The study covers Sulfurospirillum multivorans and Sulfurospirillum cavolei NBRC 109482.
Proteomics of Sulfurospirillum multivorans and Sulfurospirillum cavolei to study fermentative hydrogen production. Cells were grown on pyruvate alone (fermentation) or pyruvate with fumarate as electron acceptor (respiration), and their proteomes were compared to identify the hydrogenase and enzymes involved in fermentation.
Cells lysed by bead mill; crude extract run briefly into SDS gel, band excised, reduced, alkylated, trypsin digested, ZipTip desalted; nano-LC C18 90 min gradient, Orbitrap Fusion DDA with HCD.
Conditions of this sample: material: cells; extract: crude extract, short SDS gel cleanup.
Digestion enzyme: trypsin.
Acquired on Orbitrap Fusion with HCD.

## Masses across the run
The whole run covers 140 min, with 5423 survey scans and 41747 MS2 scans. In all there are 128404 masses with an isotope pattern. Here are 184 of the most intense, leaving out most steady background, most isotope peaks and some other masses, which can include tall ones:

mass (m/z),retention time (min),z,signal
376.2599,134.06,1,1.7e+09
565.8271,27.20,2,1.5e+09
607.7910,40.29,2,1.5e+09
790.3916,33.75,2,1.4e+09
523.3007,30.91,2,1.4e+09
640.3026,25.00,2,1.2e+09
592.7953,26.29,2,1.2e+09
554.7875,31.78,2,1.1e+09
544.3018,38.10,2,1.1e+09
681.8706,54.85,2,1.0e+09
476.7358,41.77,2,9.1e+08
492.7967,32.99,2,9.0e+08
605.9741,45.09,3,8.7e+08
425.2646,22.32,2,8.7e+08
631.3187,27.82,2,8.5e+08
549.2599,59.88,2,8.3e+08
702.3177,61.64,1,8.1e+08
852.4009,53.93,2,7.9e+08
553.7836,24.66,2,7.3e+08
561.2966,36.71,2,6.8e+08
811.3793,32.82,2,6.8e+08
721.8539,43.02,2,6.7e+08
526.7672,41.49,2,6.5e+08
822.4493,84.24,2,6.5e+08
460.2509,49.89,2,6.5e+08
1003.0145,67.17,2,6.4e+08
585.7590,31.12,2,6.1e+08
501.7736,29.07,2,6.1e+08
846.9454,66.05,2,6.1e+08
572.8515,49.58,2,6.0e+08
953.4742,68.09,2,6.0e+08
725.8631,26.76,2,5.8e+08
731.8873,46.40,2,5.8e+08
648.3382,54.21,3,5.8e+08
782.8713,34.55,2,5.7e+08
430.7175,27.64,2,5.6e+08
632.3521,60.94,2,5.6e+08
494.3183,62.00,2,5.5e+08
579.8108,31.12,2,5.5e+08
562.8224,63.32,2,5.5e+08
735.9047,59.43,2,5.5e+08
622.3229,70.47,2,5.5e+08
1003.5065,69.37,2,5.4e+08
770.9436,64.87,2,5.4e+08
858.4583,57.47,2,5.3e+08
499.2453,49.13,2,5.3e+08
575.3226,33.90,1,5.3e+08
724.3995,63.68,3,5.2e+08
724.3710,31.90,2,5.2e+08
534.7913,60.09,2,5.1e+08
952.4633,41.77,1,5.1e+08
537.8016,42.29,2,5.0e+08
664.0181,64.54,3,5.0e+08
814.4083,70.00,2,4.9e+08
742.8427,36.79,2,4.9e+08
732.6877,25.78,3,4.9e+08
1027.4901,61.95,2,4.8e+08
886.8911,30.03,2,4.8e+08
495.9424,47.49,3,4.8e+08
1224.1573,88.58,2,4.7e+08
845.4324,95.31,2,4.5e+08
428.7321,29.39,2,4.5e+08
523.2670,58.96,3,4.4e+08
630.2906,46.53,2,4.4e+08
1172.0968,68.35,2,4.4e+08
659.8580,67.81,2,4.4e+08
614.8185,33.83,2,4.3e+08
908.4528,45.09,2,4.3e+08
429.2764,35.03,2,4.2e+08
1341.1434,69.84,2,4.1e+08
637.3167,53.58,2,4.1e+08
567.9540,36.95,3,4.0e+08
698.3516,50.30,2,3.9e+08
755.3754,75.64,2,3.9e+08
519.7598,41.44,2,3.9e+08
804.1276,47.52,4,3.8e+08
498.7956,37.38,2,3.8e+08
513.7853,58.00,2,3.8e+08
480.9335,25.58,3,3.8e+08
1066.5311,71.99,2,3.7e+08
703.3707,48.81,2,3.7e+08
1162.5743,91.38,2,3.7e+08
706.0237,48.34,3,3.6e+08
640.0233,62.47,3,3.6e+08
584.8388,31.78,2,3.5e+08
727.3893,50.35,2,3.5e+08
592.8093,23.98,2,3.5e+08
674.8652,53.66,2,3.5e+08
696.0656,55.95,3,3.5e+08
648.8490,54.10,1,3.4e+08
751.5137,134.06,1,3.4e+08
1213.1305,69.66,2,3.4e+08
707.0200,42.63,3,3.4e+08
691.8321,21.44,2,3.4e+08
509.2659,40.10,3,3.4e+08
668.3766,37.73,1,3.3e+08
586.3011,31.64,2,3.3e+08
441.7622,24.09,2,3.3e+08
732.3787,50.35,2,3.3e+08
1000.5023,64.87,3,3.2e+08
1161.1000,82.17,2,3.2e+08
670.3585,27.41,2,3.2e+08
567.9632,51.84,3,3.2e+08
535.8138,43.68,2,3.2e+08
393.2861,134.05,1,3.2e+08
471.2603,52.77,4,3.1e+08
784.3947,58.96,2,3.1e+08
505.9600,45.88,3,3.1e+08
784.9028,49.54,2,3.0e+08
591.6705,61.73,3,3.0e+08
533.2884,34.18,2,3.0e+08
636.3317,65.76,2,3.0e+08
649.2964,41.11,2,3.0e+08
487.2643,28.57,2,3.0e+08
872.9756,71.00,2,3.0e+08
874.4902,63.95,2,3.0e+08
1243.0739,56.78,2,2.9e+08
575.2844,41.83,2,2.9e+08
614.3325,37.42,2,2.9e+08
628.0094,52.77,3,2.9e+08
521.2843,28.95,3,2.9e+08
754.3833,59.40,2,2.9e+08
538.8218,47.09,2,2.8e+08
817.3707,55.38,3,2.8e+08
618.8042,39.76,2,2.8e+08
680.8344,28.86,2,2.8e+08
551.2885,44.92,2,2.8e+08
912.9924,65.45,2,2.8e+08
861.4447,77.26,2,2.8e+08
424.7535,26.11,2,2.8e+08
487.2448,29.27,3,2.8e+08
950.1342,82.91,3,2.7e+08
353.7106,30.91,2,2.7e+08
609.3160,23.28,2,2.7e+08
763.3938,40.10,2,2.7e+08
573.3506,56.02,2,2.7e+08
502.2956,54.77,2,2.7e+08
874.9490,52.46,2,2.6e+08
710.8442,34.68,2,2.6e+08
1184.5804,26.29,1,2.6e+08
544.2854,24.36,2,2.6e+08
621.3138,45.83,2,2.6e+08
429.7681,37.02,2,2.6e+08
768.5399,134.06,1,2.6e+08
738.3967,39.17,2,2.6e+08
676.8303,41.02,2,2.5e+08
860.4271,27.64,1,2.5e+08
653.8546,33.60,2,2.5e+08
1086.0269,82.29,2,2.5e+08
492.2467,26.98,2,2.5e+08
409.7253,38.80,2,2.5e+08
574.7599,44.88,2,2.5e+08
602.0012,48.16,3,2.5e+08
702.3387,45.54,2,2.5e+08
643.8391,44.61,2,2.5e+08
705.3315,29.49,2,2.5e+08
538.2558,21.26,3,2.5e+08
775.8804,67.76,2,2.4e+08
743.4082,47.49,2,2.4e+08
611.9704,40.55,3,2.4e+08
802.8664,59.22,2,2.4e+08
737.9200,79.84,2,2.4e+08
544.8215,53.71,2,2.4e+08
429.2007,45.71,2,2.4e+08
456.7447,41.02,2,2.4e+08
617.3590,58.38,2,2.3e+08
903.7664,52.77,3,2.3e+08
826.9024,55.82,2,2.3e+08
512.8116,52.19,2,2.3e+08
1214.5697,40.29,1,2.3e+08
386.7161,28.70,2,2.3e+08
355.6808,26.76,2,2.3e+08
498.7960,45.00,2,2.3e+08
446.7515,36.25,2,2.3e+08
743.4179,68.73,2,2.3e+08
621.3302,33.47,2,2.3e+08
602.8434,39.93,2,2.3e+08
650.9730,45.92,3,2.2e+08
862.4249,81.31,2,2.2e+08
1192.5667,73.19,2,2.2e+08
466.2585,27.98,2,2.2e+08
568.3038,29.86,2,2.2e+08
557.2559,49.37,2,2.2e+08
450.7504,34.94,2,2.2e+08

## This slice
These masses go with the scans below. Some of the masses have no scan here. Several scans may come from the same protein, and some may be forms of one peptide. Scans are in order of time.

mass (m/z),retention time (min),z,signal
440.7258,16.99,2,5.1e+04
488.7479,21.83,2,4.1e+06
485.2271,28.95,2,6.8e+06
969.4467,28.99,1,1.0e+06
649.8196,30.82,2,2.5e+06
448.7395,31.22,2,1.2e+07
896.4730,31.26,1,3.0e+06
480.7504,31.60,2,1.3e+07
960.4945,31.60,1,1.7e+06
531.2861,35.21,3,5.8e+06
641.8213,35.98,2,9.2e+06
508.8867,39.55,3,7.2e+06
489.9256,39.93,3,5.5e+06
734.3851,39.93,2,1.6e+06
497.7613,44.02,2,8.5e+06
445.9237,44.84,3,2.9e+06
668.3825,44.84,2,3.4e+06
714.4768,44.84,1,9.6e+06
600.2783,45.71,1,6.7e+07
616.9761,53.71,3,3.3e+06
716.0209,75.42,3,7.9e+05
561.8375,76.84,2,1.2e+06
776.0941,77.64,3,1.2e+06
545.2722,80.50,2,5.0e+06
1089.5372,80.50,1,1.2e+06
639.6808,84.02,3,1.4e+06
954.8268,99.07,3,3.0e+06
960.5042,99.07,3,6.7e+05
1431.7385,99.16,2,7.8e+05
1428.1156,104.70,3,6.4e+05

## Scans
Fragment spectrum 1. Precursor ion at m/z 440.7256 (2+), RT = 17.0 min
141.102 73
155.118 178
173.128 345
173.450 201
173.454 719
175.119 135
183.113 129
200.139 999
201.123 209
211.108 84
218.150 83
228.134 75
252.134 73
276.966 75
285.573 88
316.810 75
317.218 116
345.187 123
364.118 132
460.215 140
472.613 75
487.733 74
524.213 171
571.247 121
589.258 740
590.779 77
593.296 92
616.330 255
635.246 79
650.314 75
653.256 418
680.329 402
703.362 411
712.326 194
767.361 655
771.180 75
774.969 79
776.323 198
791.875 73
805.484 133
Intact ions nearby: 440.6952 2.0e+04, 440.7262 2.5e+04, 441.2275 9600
Fragment annotation:
218.150,y2 +AK
317.218,y3 +V
593.296,y5 +EM(ox)
680.329,y6 +S
767.361,y7 +S
201.123,b2 +LS
200.139,y2-H2O
616.330,y6-CH4SO
703.362,y7-CH4SO
183.113,b2-H2O
173.128,a2
364.118,internal SEM(ox)
Matches:
1) LSSEM(ox)VAK - near certain
From: Sulfur carrier protein FdhD (fdhD, A0AA86AQS4)

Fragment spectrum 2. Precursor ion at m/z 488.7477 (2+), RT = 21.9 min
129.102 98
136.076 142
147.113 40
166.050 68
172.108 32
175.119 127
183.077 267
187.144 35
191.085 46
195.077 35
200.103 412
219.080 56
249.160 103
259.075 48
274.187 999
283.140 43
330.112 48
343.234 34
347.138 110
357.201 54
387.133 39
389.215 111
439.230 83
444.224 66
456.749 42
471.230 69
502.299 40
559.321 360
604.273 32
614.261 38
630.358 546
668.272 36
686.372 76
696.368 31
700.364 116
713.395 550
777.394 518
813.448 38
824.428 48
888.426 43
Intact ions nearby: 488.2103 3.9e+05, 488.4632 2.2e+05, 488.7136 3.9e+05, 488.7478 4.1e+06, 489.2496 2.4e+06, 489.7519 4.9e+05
Fragment annotation:
175.119,y1 +R
274.187,y2 +V
389.215,y3 +D
502.299,y4 +I
559.321,y5 +G
630.358,y6 +A
777.394,y7 +M(ox)
200.103,b2 +AQ
347.138,b3 +M(ox)
713.395,y7-CH4SO
888.426,y8-NH3
444.224,y8-H2O²⁺
183.077,b2-NH3
283.140,b3-CH4SO
330.112,b3-NH3
172.108,a2
456.749,parent-CH4SO²⁺
191.085,internal M(ox)A-CO
219.080,internal M(ox)A
Matches:
1) AQM(ox)AGIDVR - near certain
From: Sulfur carrier protein FdhD (fdhD, A0AA86AQS4)

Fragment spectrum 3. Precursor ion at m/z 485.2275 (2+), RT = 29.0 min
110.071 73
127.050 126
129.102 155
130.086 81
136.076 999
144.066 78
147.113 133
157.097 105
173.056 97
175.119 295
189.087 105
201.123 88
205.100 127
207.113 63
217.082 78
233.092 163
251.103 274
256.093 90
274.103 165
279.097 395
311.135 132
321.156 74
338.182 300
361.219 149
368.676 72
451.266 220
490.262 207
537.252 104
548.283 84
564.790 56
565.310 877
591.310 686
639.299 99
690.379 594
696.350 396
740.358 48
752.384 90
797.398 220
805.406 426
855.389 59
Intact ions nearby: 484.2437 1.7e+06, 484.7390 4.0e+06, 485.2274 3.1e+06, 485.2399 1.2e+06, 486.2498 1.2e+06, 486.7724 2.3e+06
Fragment annotation:
175.119,y1 +R
338.182,y2 +Y
451.266,y3 +I
565.310,y4 +N
696.350,y5 +M
797.398,y6 +T
173.056,b2 +GD
274.103,b3 +T
321.156,y2-NH3
548.283,y4-NH3
256.093,b3-H2O
189.087,internal DT-CO
217.082,internal DT
136.076,immonium Y
Matches:
1) GDTMNIYR - near certain
From: Sulfur carrier protein FdhD (fdhD, A0AA86AQS4)

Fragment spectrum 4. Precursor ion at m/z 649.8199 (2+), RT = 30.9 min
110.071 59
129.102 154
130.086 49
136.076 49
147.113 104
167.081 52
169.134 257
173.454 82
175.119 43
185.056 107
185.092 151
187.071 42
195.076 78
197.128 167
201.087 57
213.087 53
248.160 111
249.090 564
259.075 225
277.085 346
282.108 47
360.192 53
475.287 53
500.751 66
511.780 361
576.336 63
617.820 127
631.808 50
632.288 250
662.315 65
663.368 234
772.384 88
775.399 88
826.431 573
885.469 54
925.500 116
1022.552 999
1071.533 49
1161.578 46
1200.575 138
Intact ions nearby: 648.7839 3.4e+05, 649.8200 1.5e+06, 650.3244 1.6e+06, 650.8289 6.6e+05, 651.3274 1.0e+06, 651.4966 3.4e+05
Fragment annotation:
147.113,y1 +K
248.160,y2 +T
475.287,y4 +NI
576.336,y5 +T
663.368,y6 +S
826.431,y7 +Y
925.500,y8 +V
1022.552,y9 +P
511.780,y9²⁺
277.085,b2 +M(ox)E
129.102,y1-H2O
130.086,y1-NH3
213.087,b2-CH4SO
259.075,b2-H2O
249.090,a2
617.820,parent-CH4SO²⁺
169.134,internal PV-CO
197.128,internal PV
360.192,internal PVY
662.315,internal PVYSTN
136.076,immonium Y
Matches:
1) M(ox)EPVYSTNITK - near certain
From: Sulfur carrier protein FdhD (fdhD, A0AA86AQS4)

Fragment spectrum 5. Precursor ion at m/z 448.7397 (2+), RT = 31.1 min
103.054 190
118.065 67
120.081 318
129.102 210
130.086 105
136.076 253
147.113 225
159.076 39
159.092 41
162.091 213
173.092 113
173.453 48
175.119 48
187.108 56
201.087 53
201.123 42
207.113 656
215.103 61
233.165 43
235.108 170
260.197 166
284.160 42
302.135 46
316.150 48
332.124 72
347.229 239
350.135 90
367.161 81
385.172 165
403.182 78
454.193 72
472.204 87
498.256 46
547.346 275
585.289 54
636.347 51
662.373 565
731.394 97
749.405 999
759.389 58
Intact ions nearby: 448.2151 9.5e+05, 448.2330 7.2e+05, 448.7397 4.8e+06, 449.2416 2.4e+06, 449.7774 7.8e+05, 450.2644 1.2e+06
Fragment annotation:
147.113,y1 +K
260.197,y2 +L
347.229,y3 +S
547.346,y5 +VT
662.373,y6 +D
749.405,y7 +S
235.108,b2 +FS
350.135,b3 +D
129.102,y1-H2O
130.086,y1-NH3
731.394,y7-H2O
332.124,b3-H2O
207.113,a2
187.108,internal DV-CO
201.123,internal VT
215.103,internal DV
302.135,internal SDV
316.150,internal DVT
403.182,internal SDVT
120.081,immonium F
Matches:
1) FSDVTSLK - near certain
From: Sulfur carrier protein FdhD (fdhD, A0AA86AQS4)

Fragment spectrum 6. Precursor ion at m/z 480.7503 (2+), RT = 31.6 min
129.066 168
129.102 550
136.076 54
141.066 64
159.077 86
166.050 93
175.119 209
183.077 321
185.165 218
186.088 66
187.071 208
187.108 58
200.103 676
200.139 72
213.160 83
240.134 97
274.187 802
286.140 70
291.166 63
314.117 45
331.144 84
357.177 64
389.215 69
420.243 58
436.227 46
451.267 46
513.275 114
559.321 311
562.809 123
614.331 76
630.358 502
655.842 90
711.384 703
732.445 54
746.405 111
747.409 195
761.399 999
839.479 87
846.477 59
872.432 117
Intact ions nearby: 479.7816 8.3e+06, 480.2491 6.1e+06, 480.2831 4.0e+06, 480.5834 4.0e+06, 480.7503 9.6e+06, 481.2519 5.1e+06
Compared with scan 2, the neutral mass is about 15.99 Da lighter. Recurring here: scan 2's b2, y1, y2, y3, y5 and y6. Shifted by that mass: that scan's b3 to 331.144, y7 to 761.399.
Fragment annotation:
175.119,y1 +R
274.187,y2 +V
389.215,y3 +D
559.321,y5 +GI
630.358,y6 +A
761.399,y7 +M
200.103,b2 +AQ
331.144,b3 +M
872.432,y8-NH3
436.227,y8-H2O²⁺
183.077,b2-NH3
314.117,b3-NH3
129.066,internal AG
286.140,internal GID
357.177,internal AGID
Matches:
1) AQMAGIDVR - near certain
From: Sulfur carrier protein FdhD (fdhD, A0AA86AQS4)

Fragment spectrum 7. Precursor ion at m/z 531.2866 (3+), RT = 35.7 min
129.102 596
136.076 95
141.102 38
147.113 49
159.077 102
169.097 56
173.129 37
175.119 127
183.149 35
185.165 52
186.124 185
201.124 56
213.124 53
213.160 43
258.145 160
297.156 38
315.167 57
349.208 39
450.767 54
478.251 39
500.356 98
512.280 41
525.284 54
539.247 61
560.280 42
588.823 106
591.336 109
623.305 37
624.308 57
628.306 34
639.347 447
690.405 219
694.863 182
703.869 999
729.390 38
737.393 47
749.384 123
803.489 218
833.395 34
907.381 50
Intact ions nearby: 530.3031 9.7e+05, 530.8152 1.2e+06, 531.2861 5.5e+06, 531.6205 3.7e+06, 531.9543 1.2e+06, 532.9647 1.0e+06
Fragment annotation:
175.119,y1 +R
500.356,y4 +ILV
450.767,y7²⁺ +RED
588.823,y9²⁺ +FE
639.347,y10²⁺ +T
703.869,y11²⁺ +E
512.280,y12³⁺ +K
186.124,b2 +GK
315.167,b3 +E
694.863,y11-H2O²⁺
169.097,b2-NH3
297.156,b3-H2O
525.284,parent-H2O³⁺
185.165,internal LV-CO
213.160,internal LV
Matches:
1) GKETFEREDILVR - near certain
From: Sulfur carrier protein FdhD (fdhD, A0AA86AQS4)
Further peaks fit a co-eluting peptide: TGVIVIETTK (2+, m/z 530.82): y1 147.113, b2 159.077, b3 258.145, y3 349.208, y4 478.251, y5 591.336, y6 690.405, y7 803.489

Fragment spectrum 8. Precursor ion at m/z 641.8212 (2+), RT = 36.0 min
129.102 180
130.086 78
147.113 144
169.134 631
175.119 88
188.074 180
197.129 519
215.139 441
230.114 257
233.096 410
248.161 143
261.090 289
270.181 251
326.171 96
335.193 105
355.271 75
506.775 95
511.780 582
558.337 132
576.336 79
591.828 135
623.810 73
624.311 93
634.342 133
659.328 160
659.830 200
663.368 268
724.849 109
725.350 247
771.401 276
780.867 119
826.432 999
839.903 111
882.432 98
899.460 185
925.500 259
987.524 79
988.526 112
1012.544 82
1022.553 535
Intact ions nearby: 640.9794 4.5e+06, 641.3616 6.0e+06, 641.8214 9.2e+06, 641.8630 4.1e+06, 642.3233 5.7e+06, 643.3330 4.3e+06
Against scan 4, this peptide measures about 16.00 Da lighter. Recurring here: that scan's y1, y2, y5, y6, y7, y8, y9 and y9²⁺. Shifted by that mass: that scan's b2 to 261.090.
Fragment annotation:
147.113,y1 +K
248.161,y2 +T
576.336,y5 +TNI
663.368,y6 +S
826.432,y7 +Y
925.500,y8 +V
1022.553,y9 +P
511.780,y9²⁺
261.090,b2 +ME
129.102,y1-H2O
130.086,y1-NH3
233.096,a2
169.134,internal PV-CO
197.129,internal PV
215.139,internal IT
326.171,internal EPV
Matches:
1) MEPVYSTNITK - near certain
From: Sulfur carrier protein FdhD (fdhD, A0AA86AQS4)
Further peaks fit a co-eluting peptide: VGLIQHAVESTK (2+, m/z 641.36): b3 270.181, y3 335.193, y6 634.342, y7 771.401, y8 899.460, y9 1012.544

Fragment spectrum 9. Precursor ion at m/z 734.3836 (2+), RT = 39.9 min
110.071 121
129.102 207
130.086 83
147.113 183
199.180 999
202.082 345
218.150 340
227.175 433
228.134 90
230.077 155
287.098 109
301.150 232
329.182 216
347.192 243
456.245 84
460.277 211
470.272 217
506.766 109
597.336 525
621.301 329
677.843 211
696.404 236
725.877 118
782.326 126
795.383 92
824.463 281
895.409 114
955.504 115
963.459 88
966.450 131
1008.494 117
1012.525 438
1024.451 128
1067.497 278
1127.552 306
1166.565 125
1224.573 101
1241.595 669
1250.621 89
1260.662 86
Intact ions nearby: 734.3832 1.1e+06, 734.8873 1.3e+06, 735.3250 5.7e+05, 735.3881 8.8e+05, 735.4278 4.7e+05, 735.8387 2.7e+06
Fragment annotation:
147.113,y1 +K
218.150,y2 +A
347.192,y3 +E
460.277,y4 +I
597.336,y5 +H
696.404,y6 +V
824.463,y7 +Q
955.504,y8 +M
1012.525,y9 +G
506.766,y9²⁺
1127.552,y10 +D
1241.595,y11 +N
621.301,y11²⁺
677.843,y12²⁺ +L
227.175,b2 +LL
456.245,b4 +ND
1008.494,b9
1250.621,b11 +IE
129.102,y1-H2O
130.086,y1-NH3
329.182,y3-H2O
1224.573,y11-NH3
199.180,a2
725.877,parent-NH3²⁺
202.082,internal ND-CO
228.134,internal LN
230.077,internal ND
287.098,internal NDG
110.071,immonium H
Matches:
1) LLNDGMQVHIEAK - near certain
From: Sulfur carrier protein FdhD (fdhD, A0AA86AQS4)

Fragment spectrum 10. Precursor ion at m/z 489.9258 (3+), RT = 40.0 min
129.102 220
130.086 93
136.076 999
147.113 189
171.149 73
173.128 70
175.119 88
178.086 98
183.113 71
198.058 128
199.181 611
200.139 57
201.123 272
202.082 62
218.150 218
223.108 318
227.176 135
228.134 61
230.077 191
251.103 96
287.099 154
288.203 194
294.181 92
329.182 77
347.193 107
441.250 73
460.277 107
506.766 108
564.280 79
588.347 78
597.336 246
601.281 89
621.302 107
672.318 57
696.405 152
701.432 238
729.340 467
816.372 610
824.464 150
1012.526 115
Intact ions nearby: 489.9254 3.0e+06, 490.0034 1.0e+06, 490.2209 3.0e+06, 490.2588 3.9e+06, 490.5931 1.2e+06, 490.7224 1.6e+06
Same neutral mass as scan 9, at another charge and at about the same time. The peaks in common include scan 9's y3, y4, y5, y6, y7, y9, y9²⁺ and y11²⁺.
Fragment annotation:
147.113,y1 +K
218.150,y2 +A
347.193,y3 +E
460.277,y4 +I
597.336,y5 +H
696.405,y6 +V
824.464,y7 +Q
1012.526,y9 +GM
506.766,y9²⁺
564.280,y10²⁺ +D
621.302,y11²⁺ +N
227.176,b2 +LL
129.102,y1-H2O
130.086,y1-NH3
200.139,y2-H2O
201.123,y2-NH3
329.182,y3-H2O
199.181,a2
287.099,internal NDG
Matches:
1) LLNDGMQVHIEAK - near certain
From: Sulfur carrier protein FdhD (fdhD, A0AA86AQS4)

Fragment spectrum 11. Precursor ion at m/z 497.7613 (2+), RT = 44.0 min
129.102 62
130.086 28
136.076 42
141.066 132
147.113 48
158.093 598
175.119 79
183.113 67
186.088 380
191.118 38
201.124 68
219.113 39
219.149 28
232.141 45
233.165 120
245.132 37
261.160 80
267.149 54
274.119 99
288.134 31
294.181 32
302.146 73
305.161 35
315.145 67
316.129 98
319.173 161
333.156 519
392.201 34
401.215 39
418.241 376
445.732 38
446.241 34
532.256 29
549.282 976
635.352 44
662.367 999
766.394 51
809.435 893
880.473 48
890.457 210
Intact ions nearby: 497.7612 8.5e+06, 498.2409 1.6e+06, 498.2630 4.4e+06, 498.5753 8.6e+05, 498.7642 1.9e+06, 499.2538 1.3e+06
Fragment annotation:
175.119,y1 +R
232.141,y2 +G
319.173,y3 +S
418.241,y4 +V
549.282,y5 +M
662.367,y6 +L
809.435,y7 +F
880.473,y8 +A
186.088,b2 +NA
333.156,b3 +F
446.241,b4 +L
302.146,y3-NH3
401.215,y4-NH3
532.256,y5-NH3
315.145,b3-H2O
316.129,b3-NH3
158.093,a2
305.161,a3
191.118,internal AF-CO
219.113,internal AF
233.165,internal FL-CO
245.132,internal LM
261.160,internal FL
392.201,internal FLM
Matches:
1) NAFLMVSGR - near certain
From: Sulfur carrier protein FdhD (fdhD, A0AA86AQS4)

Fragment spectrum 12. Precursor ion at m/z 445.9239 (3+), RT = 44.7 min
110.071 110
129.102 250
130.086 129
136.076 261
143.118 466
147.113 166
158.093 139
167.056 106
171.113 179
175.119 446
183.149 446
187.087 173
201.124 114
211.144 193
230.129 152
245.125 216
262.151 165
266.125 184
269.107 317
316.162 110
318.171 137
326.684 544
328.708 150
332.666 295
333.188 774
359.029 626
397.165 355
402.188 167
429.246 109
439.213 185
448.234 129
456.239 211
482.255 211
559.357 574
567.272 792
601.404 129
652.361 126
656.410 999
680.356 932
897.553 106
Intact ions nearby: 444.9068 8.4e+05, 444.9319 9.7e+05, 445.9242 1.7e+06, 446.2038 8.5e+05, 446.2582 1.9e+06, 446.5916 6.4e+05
Fragment annotation:
175.119,y1 +R
262.151,y2 +S
333.188,y3 +A
559.357,y5 +IL
656.410,y6 +P
328.708,y6²⁺
897.553,y8 +QI
171.113,b2 +AV
439.213,b4 +MH
567.272,b5 +Q
680.356,b6 +I
158.093,y1-NH3
245.125,y2-NH3
316.162,y3-NH3
429.246,y4-NH3
143.118,a2
652.361,a6
183.149,internal IP-CO
211.144,internal IP
266.125,internal HQ
269.107,internal MH
397.165,internal MHQ
110.071,immonium H
Matches:
1) AVMHQIPILASR - near certain
From: Sulfur carrier protein FdhD (fdhD, A0AA86AQS4)

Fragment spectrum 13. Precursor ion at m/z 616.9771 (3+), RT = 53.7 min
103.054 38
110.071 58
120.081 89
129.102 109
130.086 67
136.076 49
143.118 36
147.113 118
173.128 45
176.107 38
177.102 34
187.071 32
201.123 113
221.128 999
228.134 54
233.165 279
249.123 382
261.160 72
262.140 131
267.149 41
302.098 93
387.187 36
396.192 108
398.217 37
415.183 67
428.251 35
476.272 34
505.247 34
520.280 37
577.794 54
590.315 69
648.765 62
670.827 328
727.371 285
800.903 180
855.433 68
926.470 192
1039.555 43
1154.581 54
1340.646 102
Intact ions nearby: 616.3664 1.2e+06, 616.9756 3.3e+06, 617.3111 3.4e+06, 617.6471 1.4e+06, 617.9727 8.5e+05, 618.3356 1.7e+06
Fragment annotation:
147.113,y1 +K
262.140,y2 +D
476.272,y4 +TI
590.315,y5 +N
727.371,y6 +H
855.433,y7 +Q
926.470,y8 +A
1039.555,y9 +I
520.280,y9²⁺
1154.581,y10 +D
577.794,y10²⁺
1340.646,y12 +GE
670.827,y12²⁺
800.903,y14²⁺ +FI
249.123,b2 +TF
396.192,b3 +F
129.102,y1-H2O
130.086,y1-NH3
221.128,a2
187.071,internal GE
233.165,internal FI-CO
261.160,internal FI
302.098,internal GED
415.183,internal IGED
110.071,immonium H
120.081,immonium F
Matches:
1) TFFIGEDIAQHNTIDK - near certain
From: Sulfur carrier protein FdhD (fdhD, A0AA86AQS4)

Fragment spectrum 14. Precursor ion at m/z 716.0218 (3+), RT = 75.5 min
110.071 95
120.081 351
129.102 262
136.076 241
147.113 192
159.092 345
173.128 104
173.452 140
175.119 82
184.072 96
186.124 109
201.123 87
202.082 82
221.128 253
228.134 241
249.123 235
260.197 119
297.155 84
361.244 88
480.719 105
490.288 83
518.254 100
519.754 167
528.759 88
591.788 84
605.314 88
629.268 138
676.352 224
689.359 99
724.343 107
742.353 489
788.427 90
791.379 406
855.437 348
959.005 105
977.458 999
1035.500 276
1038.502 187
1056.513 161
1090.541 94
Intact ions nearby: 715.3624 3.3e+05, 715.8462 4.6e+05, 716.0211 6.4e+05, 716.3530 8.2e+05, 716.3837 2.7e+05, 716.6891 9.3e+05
Fragment annotation: none made
Matches: unidentified

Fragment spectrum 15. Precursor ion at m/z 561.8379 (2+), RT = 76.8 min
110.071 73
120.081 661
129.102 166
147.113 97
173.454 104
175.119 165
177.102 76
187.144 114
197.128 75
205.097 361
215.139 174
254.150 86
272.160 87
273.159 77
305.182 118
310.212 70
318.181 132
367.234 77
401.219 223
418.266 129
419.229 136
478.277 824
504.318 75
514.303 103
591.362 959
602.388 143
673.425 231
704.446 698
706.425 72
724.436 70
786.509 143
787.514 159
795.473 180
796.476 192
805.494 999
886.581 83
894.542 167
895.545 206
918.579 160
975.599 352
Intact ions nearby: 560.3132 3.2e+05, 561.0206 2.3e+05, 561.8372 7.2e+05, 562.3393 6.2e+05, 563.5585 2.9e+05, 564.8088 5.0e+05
Fragment annotation:
175.119,y1 +R
478.277,y4 +GFV
591.362,y5 +I
704.446,y6 +L
805.494,y7 +T
918.579,y8 +L
975.599,y9 +G
205.097,b2 +FG
318.181,b3 +L
419.229,b4 +T
401.219,b4-H2O
514.303,b5-H2O
177.102,a2
187.144,internal LT-CO
197.128,internal LT-H2O
215.139,internal LT
254.150,internal GLT-H2O
272.160,internal GLT
120.081,immonium F
Matches:
1) FGLTLIGFVR - near certain
From: Sulfur carrier protein FdhD (fdhD, A0AA86AQS4)
Further peaks fit a co-eluting peptide: KGPVLQTAVIAAILGTK (3+, m/z 560.69): y1 147.113, y3 305.182, y4 418.266, y6 602.388, y7 673.425, b7 724.436, y8 786.509, b8 795.473, b9 894.542

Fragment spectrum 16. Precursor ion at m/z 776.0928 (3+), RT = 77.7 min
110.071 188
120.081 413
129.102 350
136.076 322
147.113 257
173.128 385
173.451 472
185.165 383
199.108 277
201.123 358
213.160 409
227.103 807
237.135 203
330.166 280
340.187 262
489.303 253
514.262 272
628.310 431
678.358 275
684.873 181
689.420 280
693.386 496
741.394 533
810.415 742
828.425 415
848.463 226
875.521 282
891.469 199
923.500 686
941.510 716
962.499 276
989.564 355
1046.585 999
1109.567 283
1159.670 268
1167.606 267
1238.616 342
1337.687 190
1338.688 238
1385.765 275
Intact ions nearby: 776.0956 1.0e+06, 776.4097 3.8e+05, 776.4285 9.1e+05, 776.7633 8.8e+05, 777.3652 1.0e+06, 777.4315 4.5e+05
Fragment annotation:
147.113,y1 +K
489.303,y5
689.420,y7 +SL
875.521,y9 +VS
989.564,y10 +N
1046.585,y11 +G
1159.670,y12 +I
1385.765,y14 +PE
693.386,y14²⁺
237.135,b2 +VH
628.310,b5 +DYL
741.394,b6 +L
828.425,b7 +S
941.510,b8 +L
1167.606,b10 +PE
129.102,y1-H2O
201.123,y2-NH3
684.873,y14-NH3²⁺
810.415,b7-H2O
923.500,b8-H2O
199.108,internal PE-CO
227.103,internal PE
340.187,internal LPE
110.071,immonium H
136.076,immonium Y
Matches:
1) VHDYLLSLPEIGNVSSLGTLAK - near certain
From: RND lipid exporter (SMUL_2436, A0AA86APU8)

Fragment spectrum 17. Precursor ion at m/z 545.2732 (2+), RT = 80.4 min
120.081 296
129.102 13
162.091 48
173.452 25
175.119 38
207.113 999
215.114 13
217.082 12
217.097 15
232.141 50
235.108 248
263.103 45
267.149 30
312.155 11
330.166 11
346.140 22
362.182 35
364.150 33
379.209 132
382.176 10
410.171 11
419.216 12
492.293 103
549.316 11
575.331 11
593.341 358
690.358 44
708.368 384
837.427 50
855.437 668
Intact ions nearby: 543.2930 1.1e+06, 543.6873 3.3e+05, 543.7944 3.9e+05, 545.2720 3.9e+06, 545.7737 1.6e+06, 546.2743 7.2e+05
Fragment annotation:
175.119,y1 +R
232.141,y2 +G
379.209,y3 +F
492.293,y4 +L
593.341,y5 +T
708.368,y6 +D
855.437,y7 +F
235.108,b2 +SF
382.176,b3 +F
215.114,y2-NH3
362.182,y3-NH3
575.331,y5-H2O
690.358,y6-H2O
837.427,y7-H2O
419.216,y7-H2O²⁺
217.097,b2-H2O
207.113,a2
217.082,internal DT
263.103,internal FD
312.155,internal DTL-H2O
330.166,internal DTL
346.140,internal FDT-H2O
364.150,internal FDT
410.171,internal FFD
120.081,immonium F
Matches:
1) SFFDTLFGR - near certain
From: Cell division topological specificity factor (minE, A0AA86AMV9)

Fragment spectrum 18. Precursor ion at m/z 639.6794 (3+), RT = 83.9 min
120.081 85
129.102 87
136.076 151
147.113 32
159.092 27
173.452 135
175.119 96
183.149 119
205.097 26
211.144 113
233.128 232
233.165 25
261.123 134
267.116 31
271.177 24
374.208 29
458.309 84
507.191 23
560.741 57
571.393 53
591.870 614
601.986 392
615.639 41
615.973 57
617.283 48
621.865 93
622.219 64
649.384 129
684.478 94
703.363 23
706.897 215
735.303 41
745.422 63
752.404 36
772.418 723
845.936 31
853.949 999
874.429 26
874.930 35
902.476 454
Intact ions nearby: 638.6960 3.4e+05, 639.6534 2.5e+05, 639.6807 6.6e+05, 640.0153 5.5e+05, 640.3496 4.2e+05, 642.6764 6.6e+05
Fragment annotation:
175.119,y1 +R
458.309,y4 +AVI
571.393,y5 +I
684.478,y6 +L
591.870,y10²⁺
649.384,y11²⁺ +D
706.897,y12²⁺ +D
772.418,y13²⁺ +M
853.949,y14²⁺ +Y
902.476,y15²⁺ +P
601.986,y15³⁺
211.144,b2 +LP
374.208,b3 +Y
735.303,b6 +MDD
617.283,b10²⁺
271.177,y2-NH3
183.149,a2
233.128,internal PY-CO
261.123,internal PY
507.191,internal PYMD
622.219,internal PYMDD
136.076,immonium Y
Matches:
1) LPYMDDLRNDLIAVIR - near certain
From: Cell division topological specificity factor (minE, A0AA86AMV9)

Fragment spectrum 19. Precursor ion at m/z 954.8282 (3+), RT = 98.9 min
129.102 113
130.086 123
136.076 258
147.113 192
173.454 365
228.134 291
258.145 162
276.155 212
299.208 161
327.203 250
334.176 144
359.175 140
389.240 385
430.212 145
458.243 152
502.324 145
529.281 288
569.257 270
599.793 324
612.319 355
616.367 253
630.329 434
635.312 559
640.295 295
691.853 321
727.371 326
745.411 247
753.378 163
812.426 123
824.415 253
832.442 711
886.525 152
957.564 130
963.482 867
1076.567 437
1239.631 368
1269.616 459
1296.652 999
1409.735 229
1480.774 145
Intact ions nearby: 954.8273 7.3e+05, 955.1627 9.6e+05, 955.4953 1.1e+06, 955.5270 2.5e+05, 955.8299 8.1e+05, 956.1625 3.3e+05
Fragment annotation:
147.113,y1 +K
276.155,y2 +E
389.240,y3 +I
502.324,y4 +I
616.367,y5 +N
745.411,y6 +E
832.442,y7 +S
963.482,y8 +M
1076.567,y9 +L
1239.631,y10 +Y
1296.652,y11 +G
1409.735,y12 +I
1480.774,y13 +A
228.134,b3 +VGA
327.203,b4 +V
458.243,b5 +M
529.281,b6 +A
630.329,b7 +T
1269.616,b13
130.086,y1-NH3
258.145,y2-H2O
612.319,b7-H2O
129.102,a2
299.208,a4
334.176,internal IGY
359.175,internal GAVM
569.257,internal PVDQE
640.295,internal PVDQEA
136.076,immonium Y
Matches:
1) VGAVMATPVDQEALAIGYLMSENIIEK - near certain
From: Sulfur carrier protein FdhD (fdhD, A0AA86AQS4)

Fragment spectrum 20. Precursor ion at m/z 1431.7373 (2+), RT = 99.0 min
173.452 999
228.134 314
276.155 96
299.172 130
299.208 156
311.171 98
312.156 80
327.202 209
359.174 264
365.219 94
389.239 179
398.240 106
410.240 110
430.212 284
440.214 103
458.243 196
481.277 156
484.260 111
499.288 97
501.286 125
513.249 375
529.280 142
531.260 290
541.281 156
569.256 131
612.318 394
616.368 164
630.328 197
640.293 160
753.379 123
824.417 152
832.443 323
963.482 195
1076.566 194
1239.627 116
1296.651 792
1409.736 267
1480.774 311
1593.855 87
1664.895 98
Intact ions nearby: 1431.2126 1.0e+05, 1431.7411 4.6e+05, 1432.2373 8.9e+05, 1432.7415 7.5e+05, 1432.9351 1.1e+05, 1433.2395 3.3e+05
Same neutral mass as scan 19, in a different charge state and at about the same time. The peaks in common include scan 19's y5, y7, y8, y9, y10, y11, y12 and y13.
Fragment annotation:
276.155,y2 +EK
389.239,y3 +I
616.368,y5 +NI
832.443,y7 +SE
963.482,y8 +M
1076.566,y9 +L
1239.627,y10 +Y
1296.651,y11 +G
1409.736,y12 +I
1480.774,y13 +A
1593.855,y14 +L
1664.895,y15 +A
228.134,b3 +VGA
327.202,b4 +V
458.243,b5 +M
529.280,b6 +A
630.328,b7 +T
612.318,b7-H2O
299.208,a4
501.286,a6
312.156,internal PVD
359.174,internal GAVM
440.214,internal PVDQ
569.256,internal PVDQE
640.293,internal PVDQEA
Matches:
1) VGAVMATPVDQEALAIGYLMSENIIEK - near certain
From: Sulfur carrier protein FdhD (fdhD, A0AA86AQS4)

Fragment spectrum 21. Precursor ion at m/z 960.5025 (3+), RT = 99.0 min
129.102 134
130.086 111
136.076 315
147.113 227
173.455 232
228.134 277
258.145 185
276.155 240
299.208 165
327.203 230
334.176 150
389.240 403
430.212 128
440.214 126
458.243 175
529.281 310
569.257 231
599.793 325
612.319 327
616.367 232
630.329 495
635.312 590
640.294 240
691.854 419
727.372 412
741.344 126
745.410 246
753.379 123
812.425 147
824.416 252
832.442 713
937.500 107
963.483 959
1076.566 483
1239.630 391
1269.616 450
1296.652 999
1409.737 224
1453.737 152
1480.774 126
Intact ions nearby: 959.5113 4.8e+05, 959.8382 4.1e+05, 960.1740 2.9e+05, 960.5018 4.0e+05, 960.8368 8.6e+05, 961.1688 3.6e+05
Fragment annotation:
147.113,y1 +K
276.155,y2 +E
389.240,y3 +I
616.367,y5 +NI
745.410,y6 +E
832.442,y7 +S
963.483,y8 +M
1076.566,y9 +L
1239.630,y10 +Y
1296.652,y11 +G
1409.737,y12 +I
1480.774,y13 +A
228.134,b3 +VGA
327.203,b4 +V
458.243,b5 +M
529.281,b6 +A
630.329,b7 +T
130.086,y1-NH3
258.145,y2-H2O
612.319,b7-H2O
129.102,a2
299.208,a4
334.176,internal IGY
136.076,immonium Y
Matches:
1) VGAVMATP(ox)VDQEALAIGYLMSENIIEK selected as M+1 - very likely
From: Sulfur carrier protein FdhD (fdhD, A0AA86AQS4)

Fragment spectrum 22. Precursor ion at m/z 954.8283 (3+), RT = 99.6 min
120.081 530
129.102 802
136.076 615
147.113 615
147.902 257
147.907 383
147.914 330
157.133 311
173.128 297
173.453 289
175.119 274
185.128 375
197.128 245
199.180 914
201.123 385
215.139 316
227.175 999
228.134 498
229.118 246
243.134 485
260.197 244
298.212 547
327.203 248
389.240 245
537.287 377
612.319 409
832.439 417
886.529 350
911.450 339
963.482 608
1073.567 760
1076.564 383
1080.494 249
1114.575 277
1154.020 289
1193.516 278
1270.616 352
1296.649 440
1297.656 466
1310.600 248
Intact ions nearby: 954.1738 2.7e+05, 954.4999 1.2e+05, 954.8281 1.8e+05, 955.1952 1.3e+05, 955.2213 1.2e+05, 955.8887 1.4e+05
The same precursor as scan 19. Recurring here: scan 19's b3, b4, y1, y3, y7, y8, y9 and y11.
Fragment annotation:
147.113,y1 +K
389.240,y3 +IE
832.439,y7
963.482,y8 +M
1076.564,y9 +L
1296.649,y11 +GY
228.134,b3 +VGA
327.203,b4 +V
612.319,b7-H2O
129.102,a2
298.212,internal LAI
136.076,immonium Y
1297.656,y11 isotope
Matches:
1) VGAVMATPVDQEALAIGYLMSENIIEK - very likely
From: Sulfur carrier protein FdhD (fdhD, A0AA86AQS4)

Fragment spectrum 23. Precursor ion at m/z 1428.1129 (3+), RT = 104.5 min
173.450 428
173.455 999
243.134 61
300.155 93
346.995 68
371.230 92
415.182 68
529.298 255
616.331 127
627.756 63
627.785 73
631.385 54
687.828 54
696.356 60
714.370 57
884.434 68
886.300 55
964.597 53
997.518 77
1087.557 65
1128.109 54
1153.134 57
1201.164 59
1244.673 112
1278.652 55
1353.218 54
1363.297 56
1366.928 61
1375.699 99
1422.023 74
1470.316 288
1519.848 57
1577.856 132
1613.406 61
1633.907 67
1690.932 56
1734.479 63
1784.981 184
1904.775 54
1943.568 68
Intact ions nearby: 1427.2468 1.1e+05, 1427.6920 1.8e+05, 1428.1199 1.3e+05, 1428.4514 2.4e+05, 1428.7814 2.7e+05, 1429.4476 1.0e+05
Fragment annotation:
529.298,y5
616.331,y6 +S
1087.557,y10
1201.164,y22²⁺
1244.673,y23²⁺ +S
1470.316,y27²⁺
1519.848,y28²⁺ +V
1633.907,y30²⁺ +LD
243.134,b2 +IE
300.155,b3 +G
714.370,b7
696.356,b7-H2O
884.434,b9-H2O
997.518,b10-H2O
415.182,internal EGVE
Matches:
1) IEGVESVTSLLDVPLLQSPPRPIQELIGNVQTLESPGIDK selected as M+1 - very likely
From: RND lipid exporter (SMUL_2436, A0AA86APU8)

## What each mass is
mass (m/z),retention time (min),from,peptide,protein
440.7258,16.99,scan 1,LSSEM(ox)VAK,fdhD
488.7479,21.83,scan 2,AQM(ox)AGIDVR,fdhD
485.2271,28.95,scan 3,GDTMNIYR,fdhD
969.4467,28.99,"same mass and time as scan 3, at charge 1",GDTMNIYR,fdhD
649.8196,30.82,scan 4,M(ox)EPVYSTNITK,fdhD
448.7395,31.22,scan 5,FSDVTSLK,fdhD
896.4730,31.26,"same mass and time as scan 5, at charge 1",FSDVTSLK,fdhD
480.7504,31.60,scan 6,AQMAGIDVR,fdhD
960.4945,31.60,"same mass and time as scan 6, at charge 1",AQMAGIDVR,fdhD
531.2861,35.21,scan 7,GKETFEREDILVR,fdhD
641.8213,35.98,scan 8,MEPVYSTNITK,fdhD
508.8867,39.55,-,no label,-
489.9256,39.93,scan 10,LLNDGMQVHIEAK,fdhD
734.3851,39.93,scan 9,LLNDGMQVHIEAK,fdhD
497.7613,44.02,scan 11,NAFLMVSGR,fdhD
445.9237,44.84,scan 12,AVMHQIPILASR,fdhD
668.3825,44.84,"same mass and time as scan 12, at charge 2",AVMHQIPILASR,fdhD
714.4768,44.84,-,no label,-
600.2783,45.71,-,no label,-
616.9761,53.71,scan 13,TFFIGEDIAQHNTIDK,fdhD
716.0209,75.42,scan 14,no label,-
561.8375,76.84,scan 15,FGLTLIGFVR,fdhD
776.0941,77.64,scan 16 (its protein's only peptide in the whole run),VHDYLLSLPEIGNVSSLGTLAK,RND lipid exporter (A0AA86APU8) (rests on one peptide)
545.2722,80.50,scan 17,SFFDTLFGR,minE
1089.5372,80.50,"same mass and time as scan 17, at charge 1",SFFDTLFGR,minE
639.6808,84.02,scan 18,LPYMDDLRNDLIAVIR,minE
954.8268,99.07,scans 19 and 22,VGAVMATPVDQEALAIGYLMSENIIEK,fdhD
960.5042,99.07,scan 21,VGAVMATP(ox)VDQEALAIGYLMSENIIEK selected as M+1,fdhD
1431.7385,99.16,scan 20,VGAVMATPVDQEALAIGYLMSENIIEK,fdhD
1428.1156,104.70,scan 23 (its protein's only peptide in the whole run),IEGVESVTSLLDVPLLQSPPRPIQELIGNVQTLESPGIDK selected as M+1,RND lipid exporter (A0AA86APU8) (rests on one peptide)

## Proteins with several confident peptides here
- Scans 1, 2, 3, 4, 5, 6, 7, 8, 9, 10, 11, 12, 13, 15, 19, 20, 21 and 22: 12 peptides of Sulfur carrier protein FdhD (fdhD, A0AA86AQS4). These scans cover residues 1-11, 14-26, 39-86, 165-180, 185-222 and 236-253 of its 260 residues.
- Scans 16 and 23: 2 peptides of RND lipid exporter (SMUL_2436, A0AA86APU8). These scans cover residues 96-135 and 544-565 of its 828 residues.
- Scans 17 and 18: 2 peptides of Cell division topological specificity factor (minE, A0AA86AMV9). These scans cover residues 2-10 and 35-50 of its 79 residues.